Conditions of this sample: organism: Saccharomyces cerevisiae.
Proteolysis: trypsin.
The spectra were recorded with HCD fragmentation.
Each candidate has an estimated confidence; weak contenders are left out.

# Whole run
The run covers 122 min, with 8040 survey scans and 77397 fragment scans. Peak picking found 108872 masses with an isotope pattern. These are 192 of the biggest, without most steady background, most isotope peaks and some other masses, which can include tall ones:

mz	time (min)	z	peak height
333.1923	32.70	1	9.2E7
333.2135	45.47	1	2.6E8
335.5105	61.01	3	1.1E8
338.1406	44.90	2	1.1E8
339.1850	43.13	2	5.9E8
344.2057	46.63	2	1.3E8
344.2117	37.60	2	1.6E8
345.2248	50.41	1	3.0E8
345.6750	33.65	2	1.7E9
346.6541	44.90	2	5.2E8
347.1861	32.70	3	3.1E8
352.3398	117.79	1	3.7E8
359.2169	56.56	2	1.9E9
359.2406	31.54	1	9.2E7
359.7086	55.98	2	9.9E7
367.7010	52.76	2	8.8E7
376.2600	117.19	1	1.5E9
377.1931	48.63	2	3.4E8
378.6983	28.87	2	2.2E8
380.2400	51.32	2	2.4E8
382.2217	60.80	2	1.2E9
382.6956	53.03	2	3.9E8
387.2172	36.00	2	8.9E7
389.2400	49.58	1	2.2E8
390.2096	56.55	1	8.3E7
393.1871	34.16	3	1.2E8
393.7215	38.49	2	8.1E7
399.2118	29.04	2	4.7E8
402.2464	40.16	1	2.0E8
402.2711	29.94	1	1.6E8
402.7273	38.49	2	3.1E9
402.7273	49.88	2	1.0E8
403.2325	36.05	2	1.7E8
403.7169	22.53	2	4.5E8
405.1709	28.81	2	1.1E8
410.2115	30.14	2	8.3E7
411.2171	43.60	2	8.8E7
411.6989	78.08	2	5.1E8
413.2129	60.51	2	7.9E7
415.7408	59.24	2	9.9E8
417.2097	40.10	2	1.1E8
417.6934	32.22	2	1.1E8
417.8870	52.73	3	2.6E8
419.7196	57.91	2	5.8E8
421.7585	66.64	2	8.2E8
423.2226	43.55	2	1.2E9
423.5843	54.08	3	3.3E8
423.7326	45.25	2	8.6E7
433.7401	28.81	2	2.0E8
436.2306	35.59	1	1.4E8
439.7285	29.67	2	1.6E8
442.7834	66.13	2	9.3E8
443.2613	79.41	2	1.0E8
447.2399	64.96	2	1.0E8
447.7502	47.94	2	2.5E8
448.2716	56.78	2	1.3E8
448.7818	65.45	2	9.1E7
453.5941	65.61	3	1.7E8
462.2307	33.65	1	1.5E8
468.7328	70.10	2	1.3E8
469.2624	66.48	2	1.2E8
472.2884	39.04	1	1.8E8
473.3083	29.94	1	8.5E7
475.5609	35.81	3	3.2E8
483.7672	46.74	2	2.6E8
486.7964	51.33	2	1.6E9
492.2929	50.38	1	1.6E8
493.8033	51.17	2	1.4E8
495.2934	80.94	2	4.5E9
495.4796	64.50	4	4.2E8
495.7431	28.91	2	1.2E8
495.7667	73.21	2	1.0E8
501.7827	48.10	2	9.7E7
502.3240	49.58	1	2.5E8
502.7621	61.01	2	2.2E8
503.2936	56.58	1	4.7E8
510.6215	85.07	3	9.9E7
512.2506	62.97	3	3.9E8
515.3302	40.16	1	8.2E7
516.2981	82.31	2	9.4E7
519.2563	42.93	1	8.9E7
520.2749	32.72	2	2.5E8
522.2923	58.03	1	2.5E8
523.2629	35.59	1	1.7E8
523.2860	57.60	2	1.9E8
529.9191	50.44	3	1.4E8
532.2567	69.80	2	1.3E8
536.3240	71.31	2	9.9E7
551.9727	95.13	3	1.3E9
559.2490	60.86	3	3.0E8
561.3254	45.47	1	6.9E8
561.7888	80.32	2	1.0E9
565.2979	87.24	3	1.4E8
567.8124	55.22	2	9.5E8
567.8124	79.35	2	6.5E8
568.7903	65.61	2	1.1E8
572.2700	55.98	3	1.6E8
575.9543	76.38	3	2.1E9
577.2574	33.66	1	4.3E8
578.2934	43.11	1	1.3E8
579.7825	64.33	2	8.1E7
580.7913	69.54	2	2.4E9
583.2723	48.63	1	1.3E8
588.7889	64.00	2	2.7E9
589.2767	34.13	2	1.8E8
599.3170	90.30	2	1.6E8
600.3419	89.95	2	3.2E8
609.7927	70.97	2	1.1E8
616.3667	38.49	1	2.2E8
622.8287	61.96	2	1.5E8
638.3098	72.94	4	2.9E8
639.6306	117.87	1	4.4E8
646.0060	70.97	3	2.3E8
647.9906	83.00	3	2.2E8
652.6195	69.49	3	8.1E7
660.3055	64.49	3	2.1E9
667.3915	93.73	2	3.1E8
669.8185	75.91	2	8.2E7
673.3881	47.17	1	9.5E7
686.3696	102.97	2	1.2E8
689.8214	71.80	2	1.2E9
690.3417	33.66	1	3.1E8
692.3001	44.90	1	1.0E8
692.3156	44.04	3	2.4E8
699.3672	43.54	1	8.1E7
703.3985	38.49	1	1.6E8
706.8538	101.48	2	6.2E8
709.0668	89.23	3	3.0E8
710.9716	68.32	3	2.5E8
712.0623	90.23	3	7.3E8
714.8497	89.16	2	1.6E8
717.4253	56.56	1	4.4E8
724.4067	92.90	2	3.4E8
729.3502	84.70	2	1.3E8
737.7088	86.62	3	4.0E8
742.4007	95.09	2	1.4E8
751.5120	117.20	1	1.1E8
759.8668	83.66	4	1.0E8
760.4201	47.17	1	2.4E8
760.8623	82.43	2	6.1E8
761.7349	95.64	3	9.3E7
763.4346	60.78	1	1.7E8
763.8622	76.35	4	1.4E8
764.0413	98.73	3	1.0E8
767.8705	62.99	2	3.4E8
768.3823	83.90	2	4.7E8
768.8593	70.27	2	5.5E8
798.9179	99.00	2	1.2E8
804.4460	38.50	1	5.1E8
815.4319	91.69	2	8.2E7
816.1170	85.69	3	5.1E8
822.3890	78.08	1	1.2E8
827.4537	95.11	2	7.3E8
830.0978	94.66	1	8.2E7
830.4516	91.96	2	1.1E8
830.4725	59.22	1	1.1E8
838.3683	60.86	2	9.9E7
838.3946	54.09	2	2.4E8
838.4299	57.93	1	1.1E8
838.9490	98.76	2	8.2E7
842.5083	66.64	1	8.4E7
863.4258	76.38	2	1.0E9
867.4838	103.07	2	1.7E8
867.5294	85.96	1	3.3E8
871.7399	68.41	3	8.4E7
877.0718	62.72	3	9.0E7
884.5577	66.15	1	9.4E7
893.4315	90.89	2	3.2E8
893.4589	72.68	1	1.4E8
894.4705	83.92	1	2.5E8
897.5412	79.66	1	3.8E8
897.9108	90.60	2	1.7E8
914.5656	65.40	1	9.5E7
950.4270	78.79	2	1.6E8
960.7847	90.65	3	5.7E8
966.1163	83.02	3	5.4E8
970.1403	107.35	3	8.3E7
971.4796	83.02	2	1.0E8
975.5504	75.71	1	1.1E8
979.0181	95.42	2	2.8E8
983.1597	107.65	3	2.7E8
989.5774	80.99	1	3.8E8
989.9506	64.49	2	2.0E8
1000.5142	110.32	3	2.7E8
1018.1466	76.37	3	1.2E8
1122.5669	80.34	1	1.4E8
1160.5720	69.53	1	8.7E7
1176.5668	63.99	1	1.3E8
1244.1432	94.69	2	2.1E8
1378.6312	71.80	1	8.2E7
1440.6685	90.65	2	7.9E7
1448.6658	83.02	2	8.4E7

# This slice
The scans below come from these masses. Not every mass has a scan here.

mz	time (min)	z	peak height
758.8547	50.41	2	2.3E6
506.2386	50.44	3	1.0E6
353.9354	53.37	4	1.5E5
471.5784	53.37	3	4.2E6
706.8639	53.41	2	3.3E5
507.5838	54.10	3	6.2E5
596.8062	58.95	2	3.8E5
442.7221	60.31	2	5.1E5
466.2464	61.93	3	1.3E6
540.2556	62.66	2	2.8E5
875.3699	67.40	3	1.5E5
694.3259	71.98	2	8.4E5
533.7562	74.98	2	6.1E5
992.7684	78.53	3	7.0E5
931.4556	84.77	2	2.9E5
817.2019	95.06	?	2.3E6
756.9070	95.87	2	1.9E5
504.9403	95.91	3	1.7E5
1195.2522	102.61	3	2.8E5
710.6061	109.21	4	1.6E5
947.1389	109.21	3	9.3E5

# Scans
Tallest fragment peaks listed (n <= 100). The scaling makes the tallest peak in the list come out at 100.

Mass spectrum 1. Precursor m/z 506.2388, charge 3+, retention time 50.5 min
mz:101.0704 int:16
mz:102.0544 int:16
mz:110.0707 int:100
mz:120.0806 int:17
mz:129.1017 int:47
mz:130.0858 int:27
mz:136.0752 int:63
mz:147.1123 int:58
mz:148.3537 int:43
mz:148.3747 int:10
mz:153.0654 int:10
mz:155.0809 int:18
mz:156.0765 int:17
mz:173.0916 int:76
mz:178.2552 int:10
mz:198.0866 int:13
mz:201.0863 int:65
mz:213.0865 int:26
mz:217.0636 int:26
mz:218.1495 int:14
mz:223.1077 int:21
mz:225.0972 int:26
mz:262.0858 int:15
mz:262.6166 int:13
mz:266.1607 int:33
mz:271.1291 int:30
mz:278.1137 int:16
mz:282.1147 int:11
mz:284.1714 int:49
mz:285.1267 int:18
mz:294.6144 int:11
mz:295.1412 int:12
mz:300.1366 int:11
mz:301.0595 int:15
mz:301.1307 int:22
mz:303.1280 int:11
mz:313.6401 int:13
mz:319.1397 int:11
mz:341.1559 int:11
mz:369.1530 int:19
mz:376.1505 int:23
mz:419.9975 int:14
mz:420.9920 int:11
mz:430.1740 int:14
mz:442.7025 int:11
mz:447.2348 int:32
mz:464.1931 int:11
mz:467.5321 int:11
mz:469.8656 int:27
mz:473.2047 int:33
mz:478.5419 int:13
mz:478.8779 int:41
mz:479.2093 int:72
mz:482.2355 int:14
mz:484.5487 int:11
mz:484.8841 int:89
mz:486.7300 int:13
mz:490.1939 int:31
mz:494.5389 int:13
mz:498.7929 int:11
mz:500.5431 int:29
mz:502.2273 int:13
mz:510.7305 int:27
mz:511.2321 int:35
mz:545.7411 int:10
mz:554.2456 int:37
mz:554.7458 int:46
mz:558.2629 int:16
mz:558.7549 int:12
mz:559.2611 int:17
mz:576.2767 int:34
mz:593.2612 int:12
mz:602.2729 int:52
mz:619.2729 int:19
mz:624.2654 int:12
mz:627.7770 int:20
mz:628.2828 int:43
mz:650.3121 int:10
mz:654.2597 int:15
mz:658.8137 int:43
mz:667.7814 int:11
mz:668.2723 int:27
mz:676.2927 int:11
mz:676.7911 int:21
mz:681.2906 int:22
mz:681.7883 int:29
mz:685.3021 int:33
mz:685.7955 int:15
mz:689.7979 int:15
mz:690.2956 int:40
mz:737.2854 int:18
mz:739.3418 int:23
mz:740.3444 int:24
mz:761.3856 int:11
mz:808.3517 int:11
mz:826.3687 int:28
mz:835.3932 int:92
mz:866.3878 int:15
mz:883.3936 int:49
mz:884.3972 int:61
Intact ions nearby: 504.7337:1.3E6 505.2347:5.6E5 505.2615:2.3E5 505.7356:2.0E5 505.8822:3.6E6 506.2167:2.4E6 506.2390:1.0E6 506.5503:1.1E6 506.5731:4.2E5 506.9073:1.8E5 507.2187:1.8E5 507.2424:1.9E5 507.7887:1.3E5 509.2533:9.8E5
Candidate sequences: {"AELSGSHPDYNQAK": 0.99}
What each peak is: 101.0704 [imm(Q)]; 102.0544 [imm(E)]; 110.0707 [imm(H)]; 129.1017 [y1-H2O]; 130.0858 [y1-NH3]; 136.0752 [imm(Y)]; 147.1123 [y1]; 173.0916 [a2]; 201.0863 [b2]; 218.1495 [y2]; 369.1530 [SGSH internal]; 376.1505 [PDY internal]; 486.7300 [y8²⁺]; 490.1939 [PDYN internal]; 558.7549 [y10²⁺]; 593.2612 [y11-H2O²⁺]; 602.2729 [y11²⁺]; 658.8137 [y12²⁺]; 676.7911 [b13-H2O²⁺]; 685.7955 [b13²⁺]; 835.3932 [y7]

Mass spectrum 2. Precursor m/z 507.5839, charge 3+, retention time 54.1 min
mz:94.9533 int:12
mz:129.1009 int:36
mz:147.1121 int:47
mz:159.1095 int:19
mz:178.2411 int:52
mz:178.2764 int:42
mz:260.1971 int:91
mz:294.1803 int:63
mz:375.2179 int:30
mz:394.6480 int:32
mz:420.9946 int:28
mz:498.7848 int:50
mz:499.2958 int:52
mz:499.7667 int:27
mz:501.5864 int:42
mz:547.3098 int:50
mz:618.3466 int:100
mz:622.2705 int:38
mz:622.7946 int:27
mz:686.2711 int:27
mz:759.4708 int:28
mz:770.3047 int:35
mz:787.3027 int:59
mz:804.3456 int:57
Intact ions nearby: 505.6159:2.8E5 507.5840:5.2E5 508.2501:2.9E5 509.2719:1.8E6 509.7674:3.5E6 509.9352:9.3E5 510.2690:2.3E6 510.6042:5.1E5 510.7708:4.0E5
Candidate sequences: {"QC[+71.0371]RDETVATADIK": 0.90}
What each peak is: 129.1009 [y1-H2O]; 147.1121 [y1]; 260.1971 [y2]; 375.2179 [y3]; 501.5864 [p-H2O³⁺]; 547.3098 [y5]; 618.3466 [y6]; 622.2705 [b11-H2O²⁺]; 787.3027 [b6-NH3]; 804.3456 [b6]

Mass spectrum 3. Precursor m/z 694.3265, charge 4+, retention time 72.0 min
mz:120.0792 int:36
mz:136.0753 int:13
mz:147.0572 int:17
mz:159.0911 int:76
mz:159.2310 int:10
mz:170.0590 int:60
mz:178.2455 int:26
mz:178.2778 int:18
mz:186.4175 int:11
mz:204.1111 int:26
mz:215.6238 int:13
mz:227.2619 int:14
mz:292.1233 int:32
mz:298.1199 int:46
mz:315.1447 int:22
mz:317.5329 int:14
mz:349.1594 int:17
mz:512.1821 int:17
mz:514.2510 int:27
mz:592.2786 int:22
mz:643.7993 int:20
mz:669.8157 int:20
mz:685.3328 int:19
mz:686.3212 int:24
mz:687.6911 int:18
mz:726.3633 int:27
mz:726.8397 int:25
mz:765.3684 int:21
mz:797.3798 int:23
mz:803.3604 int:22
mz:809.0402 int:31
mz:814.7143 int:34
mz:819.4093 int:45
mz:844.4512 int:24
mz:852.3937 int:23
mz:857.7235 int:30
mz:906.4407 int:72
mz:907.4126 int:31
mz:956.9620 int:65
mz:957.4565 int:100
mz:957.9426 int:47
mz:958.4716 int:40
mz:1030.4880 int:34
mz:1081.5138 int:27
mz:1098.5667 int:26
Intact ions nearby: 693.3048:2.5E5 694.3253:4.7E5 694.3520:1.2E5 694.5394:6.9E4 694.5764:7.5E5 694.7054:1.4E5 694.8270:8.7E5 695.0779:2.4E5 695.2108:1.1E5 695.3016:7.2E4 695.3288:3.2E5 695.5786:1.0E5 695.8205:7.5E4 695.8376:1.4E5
Candidate sequences: {"WQQGNTFTC[+71.0371]SVLHEGLHNHHTEK": 0.90}
What each peak is: 120.0792 [imm(F)]; 159.0911 [imm(W)]; 298.1199 [b2-NH3]; 315.1447 [b2]; 592.2786 [y10-H2O²⁺]; 669.8157 [y11²⁺]; 726.3633 [y12²⁺]; 765.3684 [y6]; 819.4093 [y14²⁺]; 906.4407 [y15²⁺]; 956.9620 [y16²⁺]; 957.4565 [y16²⁺+i]; 1030.4880 [y17²⁺]

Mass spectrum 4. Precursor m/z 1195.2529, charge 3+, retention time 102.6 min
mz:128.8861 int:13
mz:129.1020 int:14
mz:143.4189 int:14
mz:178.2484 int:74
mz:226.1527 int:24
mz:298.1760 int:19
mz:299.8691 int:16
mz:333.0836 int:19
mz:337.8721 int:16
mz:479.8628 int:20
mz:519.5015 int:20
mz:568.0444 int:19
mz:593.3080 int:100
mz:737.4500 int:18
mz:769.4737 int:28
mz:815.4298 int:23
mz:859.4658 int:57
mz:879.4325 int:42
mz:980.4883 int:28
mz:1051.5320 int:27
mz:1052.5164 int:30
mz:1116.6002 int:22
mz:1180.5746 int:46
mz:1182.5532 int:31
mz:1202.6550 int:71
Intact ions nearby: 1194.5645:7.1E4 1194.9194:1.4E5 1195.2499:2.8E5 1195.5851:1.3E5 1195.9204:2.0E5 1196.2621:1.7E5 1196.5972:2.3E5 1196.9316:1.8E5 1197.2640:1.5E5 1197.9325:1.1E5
Candidate sequences: {"VGYNPKTVPFVPISGWNGDNM(ox)IEATTNAPWYK with an M+1 precursor": 0.55}
What each peak is: 129.1020 [a2]; 226.1527 [PK internal]; 298.1760 [TVP internal]; 593.3080 [y4]; 859.4658 [b8]; 879.4325 [y7]; 980.4883 [y8]; 1051.5320 [y9]; 1180.5746 [y10]; 1182.5532 [y21-NH3²⁺]; 1202.6550 [b11]

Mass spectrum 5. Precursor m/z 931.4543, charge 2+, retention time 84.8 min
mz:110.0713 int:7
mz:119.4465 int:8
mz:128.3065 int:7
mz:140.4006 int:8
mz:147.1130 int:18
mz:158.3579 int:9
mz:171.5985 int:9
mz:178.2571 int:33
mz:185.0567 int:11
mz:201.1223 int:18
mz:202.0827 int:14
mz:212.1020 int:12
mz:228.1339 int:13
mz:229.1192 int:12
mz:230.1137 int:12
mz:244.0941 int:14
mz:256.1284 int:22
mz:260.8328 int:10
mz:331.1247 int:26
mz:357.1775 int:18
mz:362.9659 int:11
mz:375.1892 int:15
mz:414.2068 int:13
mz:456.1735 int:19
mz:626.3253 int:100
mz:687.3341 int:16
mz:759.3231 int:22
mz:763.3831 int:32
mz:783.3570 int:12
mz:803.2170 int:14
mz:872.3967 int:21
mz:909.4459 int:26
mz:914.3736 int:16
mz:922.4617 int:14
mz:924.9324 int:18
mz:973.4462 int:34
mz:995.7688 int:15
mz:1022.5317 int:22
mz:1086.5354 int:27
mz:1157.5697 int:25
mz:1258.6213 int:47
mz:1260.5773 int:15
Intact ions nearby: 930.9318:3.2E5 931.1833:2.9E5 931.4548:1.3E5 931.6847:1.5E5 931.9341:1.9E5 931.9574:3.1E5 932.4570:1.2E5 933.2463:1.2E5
Candidate sequences: {"SSVTTQTALTLC[+71.0371]SM[+15.9949]GFK": 0.90}
What each peak is: 147.1130 [y1]; 256.1284 [b3-H2O]; 357.1775 [b4-H2O]; 375.1892 [b4]; 687.3341 [b7-H2O]; 759.3231 [y6]; 872.3967 [y7]; 909.4459 [y8-CH4SO]; 922.4617 [p-H2O²⁺]; 973.4462 [y8]; 1022.5317 [y9-CH4SO]; 1086.5354 [y9]; 1157.5697 [y10]; 1258.6213 [y11]

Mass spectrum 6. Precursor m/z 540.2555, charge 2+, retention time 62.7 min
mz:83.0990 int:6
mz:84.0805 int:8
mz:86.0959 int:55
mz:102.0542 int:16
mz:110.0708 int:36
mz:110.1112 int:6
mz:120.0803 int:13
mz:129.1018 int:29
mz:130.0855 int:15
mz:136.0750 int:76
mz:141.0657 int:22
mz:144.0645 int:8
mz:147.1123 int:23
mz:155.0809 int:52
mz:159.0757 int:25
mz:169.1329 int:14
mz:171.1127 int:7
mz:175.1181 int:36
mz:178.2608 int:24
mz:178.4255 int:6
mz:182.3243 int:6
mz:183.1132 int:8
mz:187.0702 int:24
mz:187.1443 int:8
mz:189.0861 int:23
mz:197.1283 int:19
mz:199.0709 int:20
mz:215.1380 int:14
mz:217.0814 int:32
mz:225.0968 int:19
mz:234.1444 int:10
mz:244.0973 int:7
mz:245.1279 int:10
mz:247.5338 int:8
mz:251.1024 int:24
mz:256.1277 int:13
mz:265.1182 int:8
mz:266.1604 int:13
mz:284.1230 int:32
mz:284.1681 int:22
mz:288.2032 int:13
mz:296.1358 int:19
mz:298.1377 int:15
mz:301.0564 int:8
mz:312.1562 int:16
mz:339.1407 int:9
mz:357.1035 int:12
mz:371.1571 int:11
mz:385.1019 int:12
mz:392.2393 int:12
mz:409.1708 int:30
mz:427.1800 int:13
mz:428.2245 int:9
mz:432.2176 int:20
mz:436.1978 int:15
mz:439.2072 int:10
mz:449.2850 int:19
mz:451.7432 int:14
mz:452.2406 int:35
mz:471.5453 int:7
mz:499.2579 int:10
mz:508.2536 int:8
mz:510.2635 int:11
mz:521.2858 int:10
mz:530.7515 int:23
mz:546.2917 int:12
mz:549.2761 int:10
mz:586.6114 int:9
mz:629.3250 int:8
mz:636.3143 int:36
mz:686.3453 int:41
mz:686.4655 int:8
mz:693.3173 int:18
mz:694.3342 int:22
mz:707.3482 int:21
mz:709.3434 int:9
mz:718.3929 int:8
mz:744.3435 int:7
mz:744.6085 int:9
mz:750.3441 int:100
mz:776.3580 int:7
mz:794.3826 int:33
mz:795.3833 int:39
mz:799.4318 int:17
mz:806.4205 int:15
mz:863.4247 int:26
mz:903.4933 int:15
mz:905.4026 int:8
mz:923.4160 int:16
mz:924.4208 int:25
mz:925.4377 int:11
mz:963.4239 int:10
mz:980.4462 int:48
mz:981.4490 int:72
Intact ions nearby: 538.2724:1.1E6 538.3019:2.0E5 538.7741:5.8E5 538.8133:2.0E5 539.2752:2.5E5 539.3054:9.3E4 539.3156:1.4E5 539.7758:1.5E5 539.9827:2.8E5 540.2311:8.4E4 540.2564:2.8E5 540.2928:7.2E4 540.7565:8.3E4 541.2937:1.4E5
Candidate sequences: {"DTLGM(ox)EEIR": 0.99}
What each peak is: 86.0959 [imm(L/I)]; 102.0542 [imm(E)]; 175.1181 [y1]; 189.0861 [a2]; 199.0709 [b2-H2O]; 217.0814 [b2]; 288.2032 [y2]; 312.1562 [b3-H2O]; 432.2176 [y7²⁺]; 508.2536 [p-CH4SO²⁺]; 546.2917 [y4]; 629.3250 [y5-CH4SO]; 686.3453 [y6-CH4SO]; 693.3173 [y5]; 750.3441 [y6]; 799.4318 [y7-CH4SO]; 863.4247 [y7]; 905.4026 [b8]

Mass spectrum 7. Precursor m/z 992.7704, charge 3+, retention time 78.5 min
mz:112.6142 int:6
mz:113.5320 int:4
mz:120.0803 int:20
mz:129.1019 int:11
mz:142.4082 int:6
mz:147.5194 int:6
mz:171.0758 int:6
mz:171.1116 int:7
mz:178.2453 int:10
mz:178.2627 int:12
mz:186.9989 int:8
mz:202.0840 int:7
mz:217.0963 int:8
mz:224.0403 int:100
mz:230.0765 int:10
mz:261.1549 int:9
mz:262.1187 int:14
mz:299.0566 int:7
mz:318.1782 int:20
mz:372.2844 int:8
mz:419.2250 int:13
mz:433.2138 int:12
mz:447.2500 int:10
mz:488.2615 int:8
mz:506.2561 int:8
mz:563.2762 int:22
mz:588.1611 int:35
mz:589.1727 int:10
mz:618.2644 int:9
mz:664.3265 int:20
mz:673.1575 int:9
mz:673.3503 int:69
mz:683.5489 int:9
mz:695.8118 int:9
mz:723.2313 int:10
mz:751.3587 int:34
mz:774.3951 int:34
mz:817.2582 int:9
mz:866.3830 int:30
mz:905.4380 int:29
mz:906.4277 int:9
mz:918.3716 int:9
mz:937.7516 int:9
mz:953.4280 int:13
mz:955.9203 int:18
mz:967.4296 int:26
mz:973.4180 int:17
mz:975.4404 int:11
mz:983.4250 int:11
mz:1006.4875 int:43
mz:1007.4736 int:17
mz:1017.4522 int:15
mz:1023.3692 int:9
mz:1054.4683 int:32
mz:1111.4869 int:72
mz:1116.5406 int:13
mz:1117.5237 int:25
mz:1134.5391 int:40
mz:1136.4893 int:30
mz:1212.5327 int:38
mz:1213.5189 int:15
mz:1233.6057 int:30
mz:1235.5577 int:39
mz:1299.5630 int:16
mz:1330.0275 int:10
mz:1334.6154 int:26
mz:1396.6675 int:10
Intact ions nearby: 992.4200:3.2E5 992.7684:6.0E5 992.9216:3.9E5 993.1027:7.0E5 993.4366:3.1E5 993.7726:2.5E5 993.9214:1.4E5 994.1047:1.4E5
Candidate sequences: {"LGFDMSANHYVVNDNSTGSTDSTGSTGNK": 0.99}
What each peak is: 120.0803 [imm(F)]; 129.1019 [y1-H2O]; 171.1116 [b2]; 261.1549 [y2]; 318.1782 [b3]; 419.2250 [y4]; 433.2138 [b4]; 506.2561 [y5]; 563.2762 [y6]; 664.3265 [y7]; 751.3587 [y8]; 866.3830 [y9]; 967.4296 [y10]; 973.4180 [b9]; 1054.4683 [y11]; 1111.4869 [y12]; 1136.4893 [b10]; 1212.5327 [y13]; 1235.5577 [b11]; 1299.5630 [y14]; 1334.6154 [b12]

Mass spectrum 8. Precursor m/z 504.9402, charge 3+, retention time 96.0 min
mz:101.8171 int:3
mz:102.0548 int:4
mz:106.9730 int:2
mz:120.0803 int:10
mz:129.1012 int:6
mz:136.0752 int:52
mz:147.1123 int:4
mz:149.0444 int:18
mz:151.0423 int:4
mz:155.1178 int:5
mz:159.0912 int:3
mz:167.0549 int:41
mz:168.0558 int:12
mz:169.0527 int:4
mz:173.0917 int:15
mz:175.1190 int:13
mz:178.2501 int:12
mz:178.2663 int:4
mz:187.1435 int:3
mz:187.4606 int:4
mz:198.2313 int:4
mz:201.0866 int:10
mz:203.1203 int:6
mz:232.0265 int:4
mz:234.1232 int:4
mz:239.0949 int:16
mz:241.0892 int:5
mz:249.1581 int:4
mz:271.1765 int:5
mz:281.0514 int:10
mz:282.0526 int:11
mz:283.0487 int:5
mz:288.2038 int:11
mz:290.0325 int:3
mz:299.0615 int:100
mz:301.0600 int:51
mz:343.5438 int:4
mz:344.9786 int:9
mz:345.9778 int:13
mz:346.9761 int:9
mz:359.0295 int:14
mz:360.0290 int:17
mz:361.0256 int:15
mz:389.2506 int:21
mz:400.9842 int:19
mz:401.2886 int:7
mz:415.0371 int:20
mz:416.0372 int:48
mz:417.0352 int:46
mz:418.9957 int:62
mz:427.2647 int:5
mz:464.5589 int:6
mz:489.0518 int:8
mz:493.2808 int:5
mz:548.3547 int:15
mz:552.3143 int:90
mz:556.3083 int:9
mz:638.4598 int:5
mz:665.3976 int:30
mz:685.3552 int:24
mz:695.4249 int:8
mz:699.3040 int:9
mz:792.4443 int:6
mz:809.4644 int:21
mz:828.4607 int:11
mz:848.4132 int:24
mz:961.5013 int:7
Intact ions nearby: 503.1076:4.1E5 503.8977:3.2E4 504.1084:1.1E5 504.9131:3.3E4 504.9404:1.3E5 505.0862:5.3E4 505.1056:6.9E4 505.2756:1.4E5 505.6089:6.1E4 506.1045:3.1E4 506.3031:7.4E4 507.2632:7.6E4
Candidate sequences: {"KNALEEYIYTLR": 0.99}
What each peak is: 102.0548 [imm(E)]; 136.0752 [imm(Y)]; 175.1190 [y1]; 271.1765 [y2-NH3]; 288.2038 [y2]; 389.2506 [y3]; 427.2647 [b4]; 552.3143 [y4]; 556.3083 [b5]; 665.3976 [y5]; 685.3552 [b6]; 828.4607 [y6]; 848.4132 [b7]; 961.5013 [b8]

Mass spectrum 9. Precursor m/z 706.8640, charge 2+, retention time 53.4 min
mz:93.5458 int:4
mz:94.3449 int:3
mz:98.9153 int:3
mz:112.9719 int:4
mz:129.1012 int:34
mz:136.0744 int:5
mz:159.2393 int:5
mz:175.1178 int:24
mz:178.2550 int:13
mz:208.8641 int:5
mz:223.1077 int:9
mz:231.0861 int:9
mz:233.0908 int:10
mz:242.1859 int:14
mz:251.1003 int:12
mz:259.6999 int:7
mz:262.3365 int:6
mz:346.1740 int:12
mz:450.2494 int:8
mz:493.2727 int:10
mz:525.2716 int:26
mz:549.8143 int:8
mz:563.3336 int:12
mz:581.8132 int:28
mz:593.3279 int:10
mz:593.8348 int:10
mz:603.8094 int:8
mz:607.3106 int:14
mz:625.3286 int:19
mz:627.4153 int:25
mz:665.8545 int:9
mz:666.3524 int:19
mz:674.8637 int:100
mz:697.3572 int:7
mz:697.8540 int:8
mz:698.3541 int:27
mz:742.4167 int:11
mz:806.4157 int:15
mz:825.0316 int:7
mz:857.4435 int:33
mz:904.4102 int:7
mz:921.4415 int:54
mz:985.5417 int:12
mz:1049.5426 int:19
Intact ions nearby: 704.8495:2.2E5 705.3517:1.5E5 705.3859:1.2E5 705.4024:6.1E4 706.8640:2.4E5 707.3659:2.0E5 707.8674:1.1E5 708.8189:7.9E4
Candidate sequences: {"YSLKDNEIM(ox)KR": 0.99}
What each peak is: 136.0744 [imm(Y)]; 175.1178 [y1]; 223.1077 [a2]; 233.0908 [b2-H2O]; 242.1859 [LK internal]; 251.1003 [b2]; 346.1740 [b3-H2O]; 450.2494 [y3]; 493.2727 [y8-CH4SO²⁺]; 525.2716 [y8²⁺]; 549.8143 [y9-CH4SO²⁺]; 563.3336 [y4]; 581.8132 [y9²⁺]; 593.3279 [y10-CH4SO²⁺]; 593.8348 [y10-CH4SO²⁺+i]; 607.3106 [b5]; 625.3286 [y10²⁺]; 674.8637 [p-CH4SO²⁺]; 697.8540 [p-H2O²⁺]; 698.3541 [p-NH3²⁺]; 742.4167 [y6-CH4SO]; 806.4157 [y6]; 857.4435 [y7-CH4SO]; 904.4102 [y7-NH3]; 921.4415 [y7]; 985.5417 [y8-CH4SO]; 1049.5426 [y8]

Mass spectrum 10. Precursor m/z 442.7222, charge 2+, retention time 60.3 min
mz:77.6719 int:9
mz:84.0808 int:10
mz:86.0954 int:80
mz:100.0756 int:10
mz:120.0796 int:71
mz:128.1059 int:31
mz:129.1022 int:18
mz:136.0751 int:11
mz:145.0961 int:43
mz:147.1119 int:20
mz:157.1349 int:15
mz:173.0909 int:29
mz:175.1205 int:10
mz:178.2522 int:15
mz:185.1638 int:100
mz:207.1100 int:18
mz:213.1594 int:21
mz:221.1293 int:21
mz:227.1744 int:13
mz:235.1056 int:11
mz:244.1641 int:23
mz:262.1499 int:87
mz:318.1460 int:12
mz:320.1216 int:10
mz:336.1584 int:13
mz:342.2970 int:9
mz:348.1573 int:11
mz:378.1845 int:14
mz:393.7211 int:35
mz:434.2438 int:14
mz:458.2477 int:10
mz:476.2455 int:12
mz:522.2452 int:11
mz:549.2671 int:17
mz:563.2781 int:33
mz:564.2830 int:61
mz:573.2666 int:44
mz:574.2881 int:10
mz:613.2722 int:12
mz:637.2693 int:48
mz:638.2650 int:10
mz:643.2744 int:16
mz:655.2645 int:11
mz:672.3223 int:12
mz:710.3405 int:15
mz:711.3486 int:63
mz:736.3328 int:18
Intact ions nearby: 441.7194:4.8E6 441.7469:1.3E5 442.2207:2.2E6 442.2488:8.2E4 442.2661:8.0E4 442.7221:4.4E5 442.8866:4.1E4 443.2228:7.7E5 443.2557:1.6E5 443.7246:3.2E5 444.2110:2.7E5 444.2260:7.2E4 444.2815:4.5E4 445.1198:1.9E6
Candidate sequences: unidentified

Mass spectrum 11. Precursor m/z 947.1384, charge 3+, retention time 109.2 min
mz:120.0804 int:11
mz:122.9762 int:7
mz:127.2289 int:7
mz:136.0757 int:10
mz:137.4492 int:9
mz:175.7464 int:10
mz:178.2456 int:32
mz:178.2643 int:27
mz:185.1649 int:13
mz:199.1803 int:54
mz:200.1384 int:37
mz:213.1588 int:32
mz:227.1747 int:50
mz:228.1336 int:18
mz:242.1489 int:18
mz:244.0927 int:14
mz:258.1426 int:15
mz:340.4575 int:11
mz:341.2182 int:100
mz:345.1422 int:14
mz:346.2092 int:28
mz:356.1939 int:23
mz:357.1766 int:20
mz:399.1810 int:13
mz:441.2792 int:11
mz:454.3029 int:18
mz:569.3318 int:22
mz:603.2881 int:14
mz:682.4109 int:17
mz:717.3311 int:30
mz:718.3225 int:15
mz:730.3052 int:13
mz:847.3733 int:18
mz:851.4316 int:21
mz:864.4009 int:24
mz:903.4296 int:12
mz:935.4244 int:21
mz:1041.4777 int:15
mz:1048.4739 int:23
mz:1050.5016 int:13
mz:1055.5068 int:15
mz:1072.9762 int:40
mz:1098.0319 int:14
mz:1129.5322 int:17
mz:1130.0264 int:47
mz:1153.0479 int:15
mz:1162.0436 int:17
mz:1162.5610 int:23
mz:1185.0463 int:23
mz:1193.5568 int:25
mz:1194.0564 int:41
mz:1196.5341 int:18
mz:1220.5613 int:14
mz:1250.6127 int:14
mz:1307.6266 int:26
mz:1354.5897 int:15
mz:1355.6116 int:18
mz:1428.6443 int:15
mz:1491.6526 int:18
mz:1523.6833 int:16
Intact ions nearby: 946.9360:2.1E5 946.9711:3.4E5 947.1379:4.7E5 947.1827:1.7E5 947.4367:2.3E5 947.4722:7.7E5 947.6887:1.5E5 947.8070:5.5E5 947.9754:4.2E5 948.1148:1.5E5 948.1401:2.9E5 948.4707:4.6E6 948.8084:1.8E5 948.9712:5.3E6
Candidate sequences: {"LLNIQIFETIYHASM[+15.9949]EASC[+71.0371]ELAQK": 0.90}
What each peak is: 120.0804 [imm(F)]; 136.0757 [imm(Y)]; 199.1803 [a2]; 227.1747 [b2]; 258.1426 [y2-NH3]; 341.2182 [b3]; 346.2092 [y3]; 356.1939 [NIQ internal]; 441.2792 [y4-H2O]; 454.3029 [b4]; 903.4296 [y8-NH3]; 1072.9762 [y18²⁺]; 1129.5322 [y19²⁺]; 1185.0463 [y20-NH3²⁺]; 1193.5568 [y20²⁺]; 1194.0564 [y20²⁺+i]; 1196.5341 [y10]; 1354.5897 [y12]; 1491.6526 [y13]

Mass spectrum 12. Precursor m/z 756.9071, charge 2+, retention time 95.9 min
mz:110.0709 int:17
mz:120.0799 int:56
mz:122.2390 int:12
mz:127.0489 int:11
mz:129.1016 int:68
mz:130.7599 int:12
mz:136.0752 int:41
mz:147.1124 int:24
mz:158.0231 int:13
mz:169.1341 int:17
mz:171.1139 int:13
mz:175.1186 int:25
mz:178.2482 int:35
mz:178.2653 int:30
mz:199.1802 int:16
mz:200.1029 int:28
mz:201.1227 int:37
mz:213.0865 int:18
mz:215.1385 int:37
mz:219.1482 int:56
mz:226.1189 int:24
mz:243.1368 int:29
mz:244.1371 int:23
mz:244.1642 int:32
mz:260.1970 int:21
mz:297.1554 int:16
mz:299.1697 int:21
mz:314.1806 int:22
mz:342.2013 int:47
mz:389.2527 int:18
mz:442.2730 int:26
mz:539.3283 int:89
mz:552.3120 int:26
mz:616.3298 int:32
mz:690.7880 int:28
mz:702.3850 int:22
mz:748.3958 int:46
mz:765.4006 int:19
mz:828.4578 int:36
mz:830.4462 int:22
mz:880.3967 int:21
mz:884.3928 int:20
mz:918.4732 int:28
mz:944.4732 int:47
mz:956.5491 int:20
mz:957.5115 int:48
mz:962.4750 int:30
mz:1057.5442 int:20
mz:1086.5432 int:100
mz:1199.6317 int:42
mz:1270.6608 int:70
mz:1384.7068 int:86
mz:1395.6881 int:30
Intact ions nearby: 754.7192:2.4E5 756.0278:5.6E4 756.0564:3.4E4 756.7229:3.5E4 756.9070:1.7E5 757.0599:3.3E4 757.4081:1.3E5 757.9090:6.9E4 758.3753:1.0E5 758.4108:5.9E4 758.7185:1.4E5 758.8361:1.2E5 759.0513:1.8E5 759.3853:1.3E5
The same neutral mass as scan 8, at another charge and at about the same time. The peaks in common include scan 8's y1, y3, y4 and y6.
Candidate sequences: {"KNALEEYIYTLR": 0.99}
What each peak is: 136.0752 [imm(Y)]; 175.1186 [y1]; 226.1189 [b2-NH3]; 297.1554 [b3-NH3]; 299.1697 [NAL internal]; 314.1806 [b3]; 389.2527 [y3]; 552.3120 [y4]; 748.3958 [p-NH3²⁺]; 828.4578 [y6]; 944.4732 [b8-NH3]; 957.5115 [y7]; 1086.5432 [y8]; 1199.6317 [y9]; 1270.6608 [y10]; 1384.7068 [y11]

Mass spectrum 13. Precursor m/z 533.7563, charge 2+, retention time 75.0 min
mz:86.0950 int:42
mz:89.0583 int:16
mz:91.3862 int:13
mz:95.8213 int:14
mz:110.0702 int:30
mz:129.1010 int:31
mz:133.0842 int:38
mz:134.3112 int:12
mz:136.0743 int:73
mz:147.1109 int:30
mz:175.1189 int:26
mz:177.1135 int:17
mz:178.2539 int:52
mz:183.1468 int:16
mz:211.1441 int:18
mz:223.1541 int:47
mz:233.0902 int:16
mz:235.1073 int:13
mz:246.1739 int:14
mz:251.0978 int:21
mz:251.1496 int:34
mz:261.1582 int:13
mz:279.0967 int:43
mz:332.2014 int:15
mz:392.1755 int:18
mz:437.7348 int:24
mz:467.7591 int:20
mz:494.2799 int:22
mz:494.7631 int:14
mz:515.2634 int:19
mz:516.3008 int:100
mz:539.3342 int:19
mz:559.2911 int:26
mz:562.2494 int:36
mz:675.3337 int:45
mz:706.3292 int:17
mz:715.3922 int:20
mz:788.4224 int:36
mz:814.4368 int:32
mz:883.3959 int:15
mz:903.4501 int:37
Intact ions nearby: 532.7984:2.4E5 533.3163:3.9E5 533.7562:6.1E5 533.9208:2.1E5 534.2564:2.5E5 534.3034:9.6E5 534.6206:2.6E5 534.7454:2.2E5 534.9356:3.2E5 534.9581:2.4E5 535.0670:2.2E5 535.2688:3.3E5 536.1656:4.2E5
Candidate sequences: {"YDLLDDANK": 0.99}
What each peak is: 86.0950 [imm(L/I)]; 136.0743 [imm(Y)]; 147.1109 [y1]; 251.0978 [a2]; 261.1582 [y2]; 279.0967 [b2]; 392.1755 [b3]; 562.2494 [y5]; 675.3337 [y6]; 788.4224 [y7]; 903.4501 [y8]

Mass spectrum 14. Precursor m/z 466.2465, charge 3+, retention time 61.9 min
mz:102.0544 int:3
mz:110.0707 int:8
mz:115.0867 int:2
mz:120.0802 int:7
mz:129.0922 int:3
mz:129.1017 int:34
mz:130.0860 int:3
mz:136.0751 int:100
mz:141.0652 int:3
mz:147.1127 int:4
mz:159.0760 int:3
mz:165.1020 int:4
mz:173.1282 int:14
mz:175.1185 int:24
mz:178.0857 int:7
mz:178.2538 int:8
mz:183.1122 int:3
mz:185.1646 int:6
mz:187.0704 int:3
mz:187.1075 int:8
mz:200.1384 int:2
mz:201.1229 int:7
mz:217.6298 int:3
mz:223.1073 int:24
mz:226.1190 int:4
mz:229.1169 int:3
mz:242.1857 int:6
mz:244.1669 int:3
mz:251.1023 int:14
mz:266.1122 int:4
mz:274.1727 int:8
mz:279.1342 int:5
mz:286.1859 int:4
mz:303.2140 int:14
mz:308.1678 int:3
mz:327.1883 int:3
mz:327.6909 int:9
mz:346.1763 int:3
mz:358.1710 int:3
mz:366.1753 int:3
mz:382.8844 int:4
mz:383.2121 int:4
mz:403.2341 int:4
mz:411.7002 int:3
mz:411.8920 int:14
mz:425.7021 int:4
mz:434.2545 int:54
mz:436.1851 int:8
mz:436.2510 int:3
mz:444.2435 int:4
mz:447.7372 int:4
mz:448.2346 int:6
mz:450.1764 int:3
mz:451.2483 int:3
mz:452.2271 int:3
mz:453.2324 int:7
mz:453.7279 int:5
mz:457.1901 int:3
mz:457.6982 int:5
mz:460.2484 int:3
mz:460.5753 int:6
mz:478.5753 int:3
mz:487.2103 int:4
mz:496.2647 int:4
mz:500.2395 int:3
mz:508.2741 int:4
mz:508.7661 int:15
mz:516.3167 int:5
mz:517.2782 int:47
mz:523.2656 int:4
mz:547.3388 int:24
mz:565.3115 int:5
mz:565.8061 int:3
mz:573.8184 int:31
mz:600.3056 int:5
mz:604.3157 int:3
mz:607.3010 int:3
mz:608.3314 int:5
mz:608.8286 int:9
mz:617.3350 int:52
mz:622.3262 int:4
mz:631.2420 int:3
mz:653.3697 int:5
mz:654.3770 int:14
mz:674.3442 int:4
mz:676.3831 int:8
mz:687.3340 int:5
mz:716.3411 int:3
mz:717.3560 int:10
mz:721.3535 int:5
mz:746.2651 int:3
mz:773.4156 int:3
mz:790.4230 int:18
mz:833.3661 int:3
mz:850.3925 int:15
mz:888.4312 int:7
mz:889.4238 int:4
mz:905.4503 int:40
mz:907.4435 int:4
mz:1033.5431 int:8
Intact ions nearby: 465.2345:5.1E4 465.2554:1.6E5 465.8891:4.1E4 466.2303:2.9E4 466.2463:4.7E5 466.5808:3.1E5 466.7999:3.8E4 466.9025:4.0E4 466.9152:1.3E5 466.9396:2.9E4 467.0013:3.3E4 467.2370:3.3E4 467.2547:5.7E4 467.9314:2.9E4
Relative to scan 9, this peptide measures about 16.00 Da lighter. Shared peaks include scan 9's b2 and y1. Moved by the same mass: scan 9's y3 to 434.2545, y4 to 547.3388, y6 to 790.4230, y7 to 905.4503, y8 to 1033.5431.
Candidate sequences: {"YSLKDNEIMKR": 0.99}
What each peak is: 102.0544 [imm(E)]; 136.0751 [imm(Y)]; 173.1282 [SL-CO internal]; 175.1185 [y1]; 183.1122 [SL-H2O internal]; 201.1229 [SL internal]; 217.6298 [y3²⁺]; 223.1073 [a2]; 242.1857 [LK internal]; 251.1023 [b2]; 274.1727 [y4²⁺]; 286.1859 [y2-NH3]; 303.2140 [y2]; 346.1763 [b3-H2O]; 358.1710 [KDN internal]; 382.8844 [y9³⁺]; 411.8920 [y10³⁺]; 425.7021 [b7²⁺]; 434.2545 [y3]; 444.2435 [SLKD internal]; 453.2324 [y7²⁺]; 460.5753 [p-NH3³⁺]; 508.2741 [y8-H2O²⁺]; 508.7661 [y8-NH3²⁺]; 517.2782 [y8²⁺]; 547.3388 [y4]; 573.8184 [y9²⁺]; 608.3314 [y10-H2O²⁺]; 617.3350 [y10²⁺]; 676.3831 [y5]; 721.3535 [b6]; 790.4230 [y6]; 833.3661 [b7-NH3]; 850.3925 [b7]; 888.4312 [y7-NH3]; 905.4503 [y7]; 1033.5431 [y8]

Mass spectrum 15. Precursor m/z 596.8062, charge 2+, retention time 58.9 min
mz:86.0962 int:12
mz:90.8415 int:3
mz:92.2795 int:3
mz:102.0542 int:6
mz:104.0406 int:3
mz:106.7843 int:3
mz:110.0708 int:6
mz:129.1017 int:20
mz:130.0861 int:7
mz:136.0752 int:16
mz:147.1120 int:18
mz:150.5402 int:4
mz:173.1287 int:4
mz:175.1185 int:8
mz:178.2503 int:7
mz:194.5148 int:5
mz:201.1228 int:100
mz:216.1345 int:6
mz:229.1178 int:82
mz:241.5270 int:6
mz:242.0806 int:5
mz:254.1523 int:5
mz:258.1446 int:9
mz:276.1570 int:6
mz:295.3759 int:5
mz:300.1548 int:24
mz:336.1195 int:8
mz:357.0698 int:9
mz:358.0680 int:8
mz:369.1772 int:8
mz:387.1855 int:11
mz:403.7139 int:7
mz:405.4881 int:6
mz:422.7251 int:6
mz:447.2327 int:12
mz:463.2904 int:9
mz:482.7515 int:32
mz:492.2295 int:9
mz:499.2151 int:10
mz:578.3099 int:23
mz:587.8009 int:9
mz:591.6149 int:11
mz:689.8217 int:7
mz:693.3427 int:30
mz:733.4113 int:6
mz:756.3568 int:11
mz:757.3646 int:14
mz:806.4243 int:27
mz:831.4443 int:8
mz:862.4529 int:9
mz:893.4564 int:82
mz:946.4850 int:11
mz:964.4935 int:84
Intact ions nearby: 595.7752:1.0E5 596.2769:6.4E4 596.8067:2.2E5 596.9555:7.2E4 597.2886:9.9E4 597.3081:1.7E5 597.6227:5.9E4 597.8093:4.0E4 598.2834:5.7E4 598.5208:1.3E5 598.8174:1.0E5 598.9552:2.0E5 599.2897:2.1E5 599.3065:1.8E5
Candidate sequences: {"DLASLDDTSKK": 0.99}
What each peak is: 86.0962 [imm(L/I)]; 129.1017 [y1-H2O]; 130.0861 [y1-NH3]; 147.1120 [y1]; 201.1228 [a2]; 216.1345 [SK internal]; 229.1178 [b2]; 300.1548 [b3]; 369.1772 [b4-H2O]; 387.1855 [b4]; 403.7139 [y7²⁺]; 447.2327 [y8²⁺]; 463.2904 [y4]; 482.7515 [y9²⁺]; 578.3099 [y5]; 587.8009 [p-H2O²⁺]; 693.3427 [y6]; 806.4243 [y7]; 893.4564 [y8]; 946.4850 [y9-H2O]; 964.4935 [y9]

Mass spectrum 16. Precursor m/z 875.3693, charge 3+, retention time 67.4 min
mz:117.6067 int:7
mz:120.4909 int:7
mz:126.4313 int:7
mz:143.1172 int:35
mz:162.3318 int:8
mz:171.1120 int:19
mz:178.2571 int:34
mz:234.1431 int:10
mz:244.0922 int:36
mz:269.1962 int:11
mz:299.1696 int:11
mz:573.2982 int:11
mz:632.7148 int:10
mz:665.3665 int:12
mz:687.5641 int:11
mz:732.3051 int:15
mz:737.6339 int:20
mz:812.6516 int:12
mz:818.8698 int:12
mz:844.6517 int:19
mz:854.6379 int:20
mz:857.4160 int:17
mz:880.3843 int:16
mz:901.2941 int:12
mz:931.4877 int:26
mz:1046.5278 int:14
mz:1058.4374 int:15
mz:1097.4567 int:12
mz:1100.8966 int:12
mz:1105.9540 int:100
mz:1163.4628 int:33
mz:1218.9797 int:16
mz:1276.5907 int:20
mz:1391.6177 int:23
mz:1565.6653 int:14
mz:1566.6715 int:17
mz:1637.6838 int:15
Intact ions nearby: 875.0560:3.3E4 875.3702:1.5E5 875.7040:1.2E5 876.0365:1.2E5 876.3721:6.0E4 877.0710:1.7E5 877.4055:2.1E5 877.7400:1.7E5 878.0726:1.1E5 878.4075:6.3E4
Candidate sequences: {"AVQDPC[+71.0371]C[+71.0371]EAC[+71.0371]DTEDADEELRAK": 0.90}
What each peak is: 143.1172 [a2]; 171.1120 [b2]; 244.0922 [QD internal]; 299.1696 [b3]; 818.8698 [y14²⁺]; 931.4877 [y8]; 1046.5278 [y9]; 1097.4567 [y18-NH3²⁺]; 1105.9540 [y18²⁺]; 1163.4628 [y19²⁺]; 1218.9797 [y20-NH3²⁺]; 1276.5907 [y11]; 1391.6177 [y12]; 1565.6653 [y13]; 1566.6715 [y13+i]

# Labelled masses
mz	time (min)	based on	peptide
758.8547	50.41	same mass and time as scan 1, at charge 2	AELSGSHPDYNQAK
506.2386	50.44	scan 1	AELSGSHPDYNQAK
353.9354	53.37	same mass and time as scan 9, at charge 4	YSLKDNEIM(ox)KR
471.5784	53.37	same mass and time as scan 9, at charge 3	YSLKDNEIM(ox)KR
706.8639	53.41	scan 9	YSLKDNEIM(ox)KR
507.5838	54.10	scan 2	QC[+71.0371]RDETVATADIK
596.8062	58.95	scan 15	DLASLDDTSKK
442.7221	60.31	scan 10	unlabelled
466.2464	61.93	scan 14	YSLKDNEIMKR
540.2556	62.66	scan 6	DTLGM(ox)EEIR
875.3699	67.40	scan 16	AVQDPC[+71.0371]C[+71.0371]EAC[+71.0371]DTEDADEELRAK
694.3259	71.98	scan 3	WQQGNTFTC[+71.0371]SVLHEGLHNHHTEK
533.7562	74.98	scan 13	YDLLDDANK
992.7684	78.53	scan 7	LGFDMSANHYVVNDNSTGSTDSTGSTGNK
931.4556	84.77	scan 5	SSVTTQTALTLC[+71.0371]SM[+15.9949]GFK
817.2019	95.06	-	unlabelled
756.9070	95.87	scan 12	KNALEEYIYTLR
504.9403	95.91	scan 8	KNALEEYIYTLR
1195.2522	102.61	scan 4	VGYNPKTVPFVPISGWNGDNM(ox)IEATTNAPWYK with an M+1 precursor (uncertain)
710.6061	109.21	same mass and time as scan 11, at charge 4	LLNIQIFETIYHASM[+15.9949]EASC[+71.0371]ELAQK
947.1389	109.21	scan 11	LLNIQIFETIYHASM[+15.9949]EASC[+71.0371]ELAQK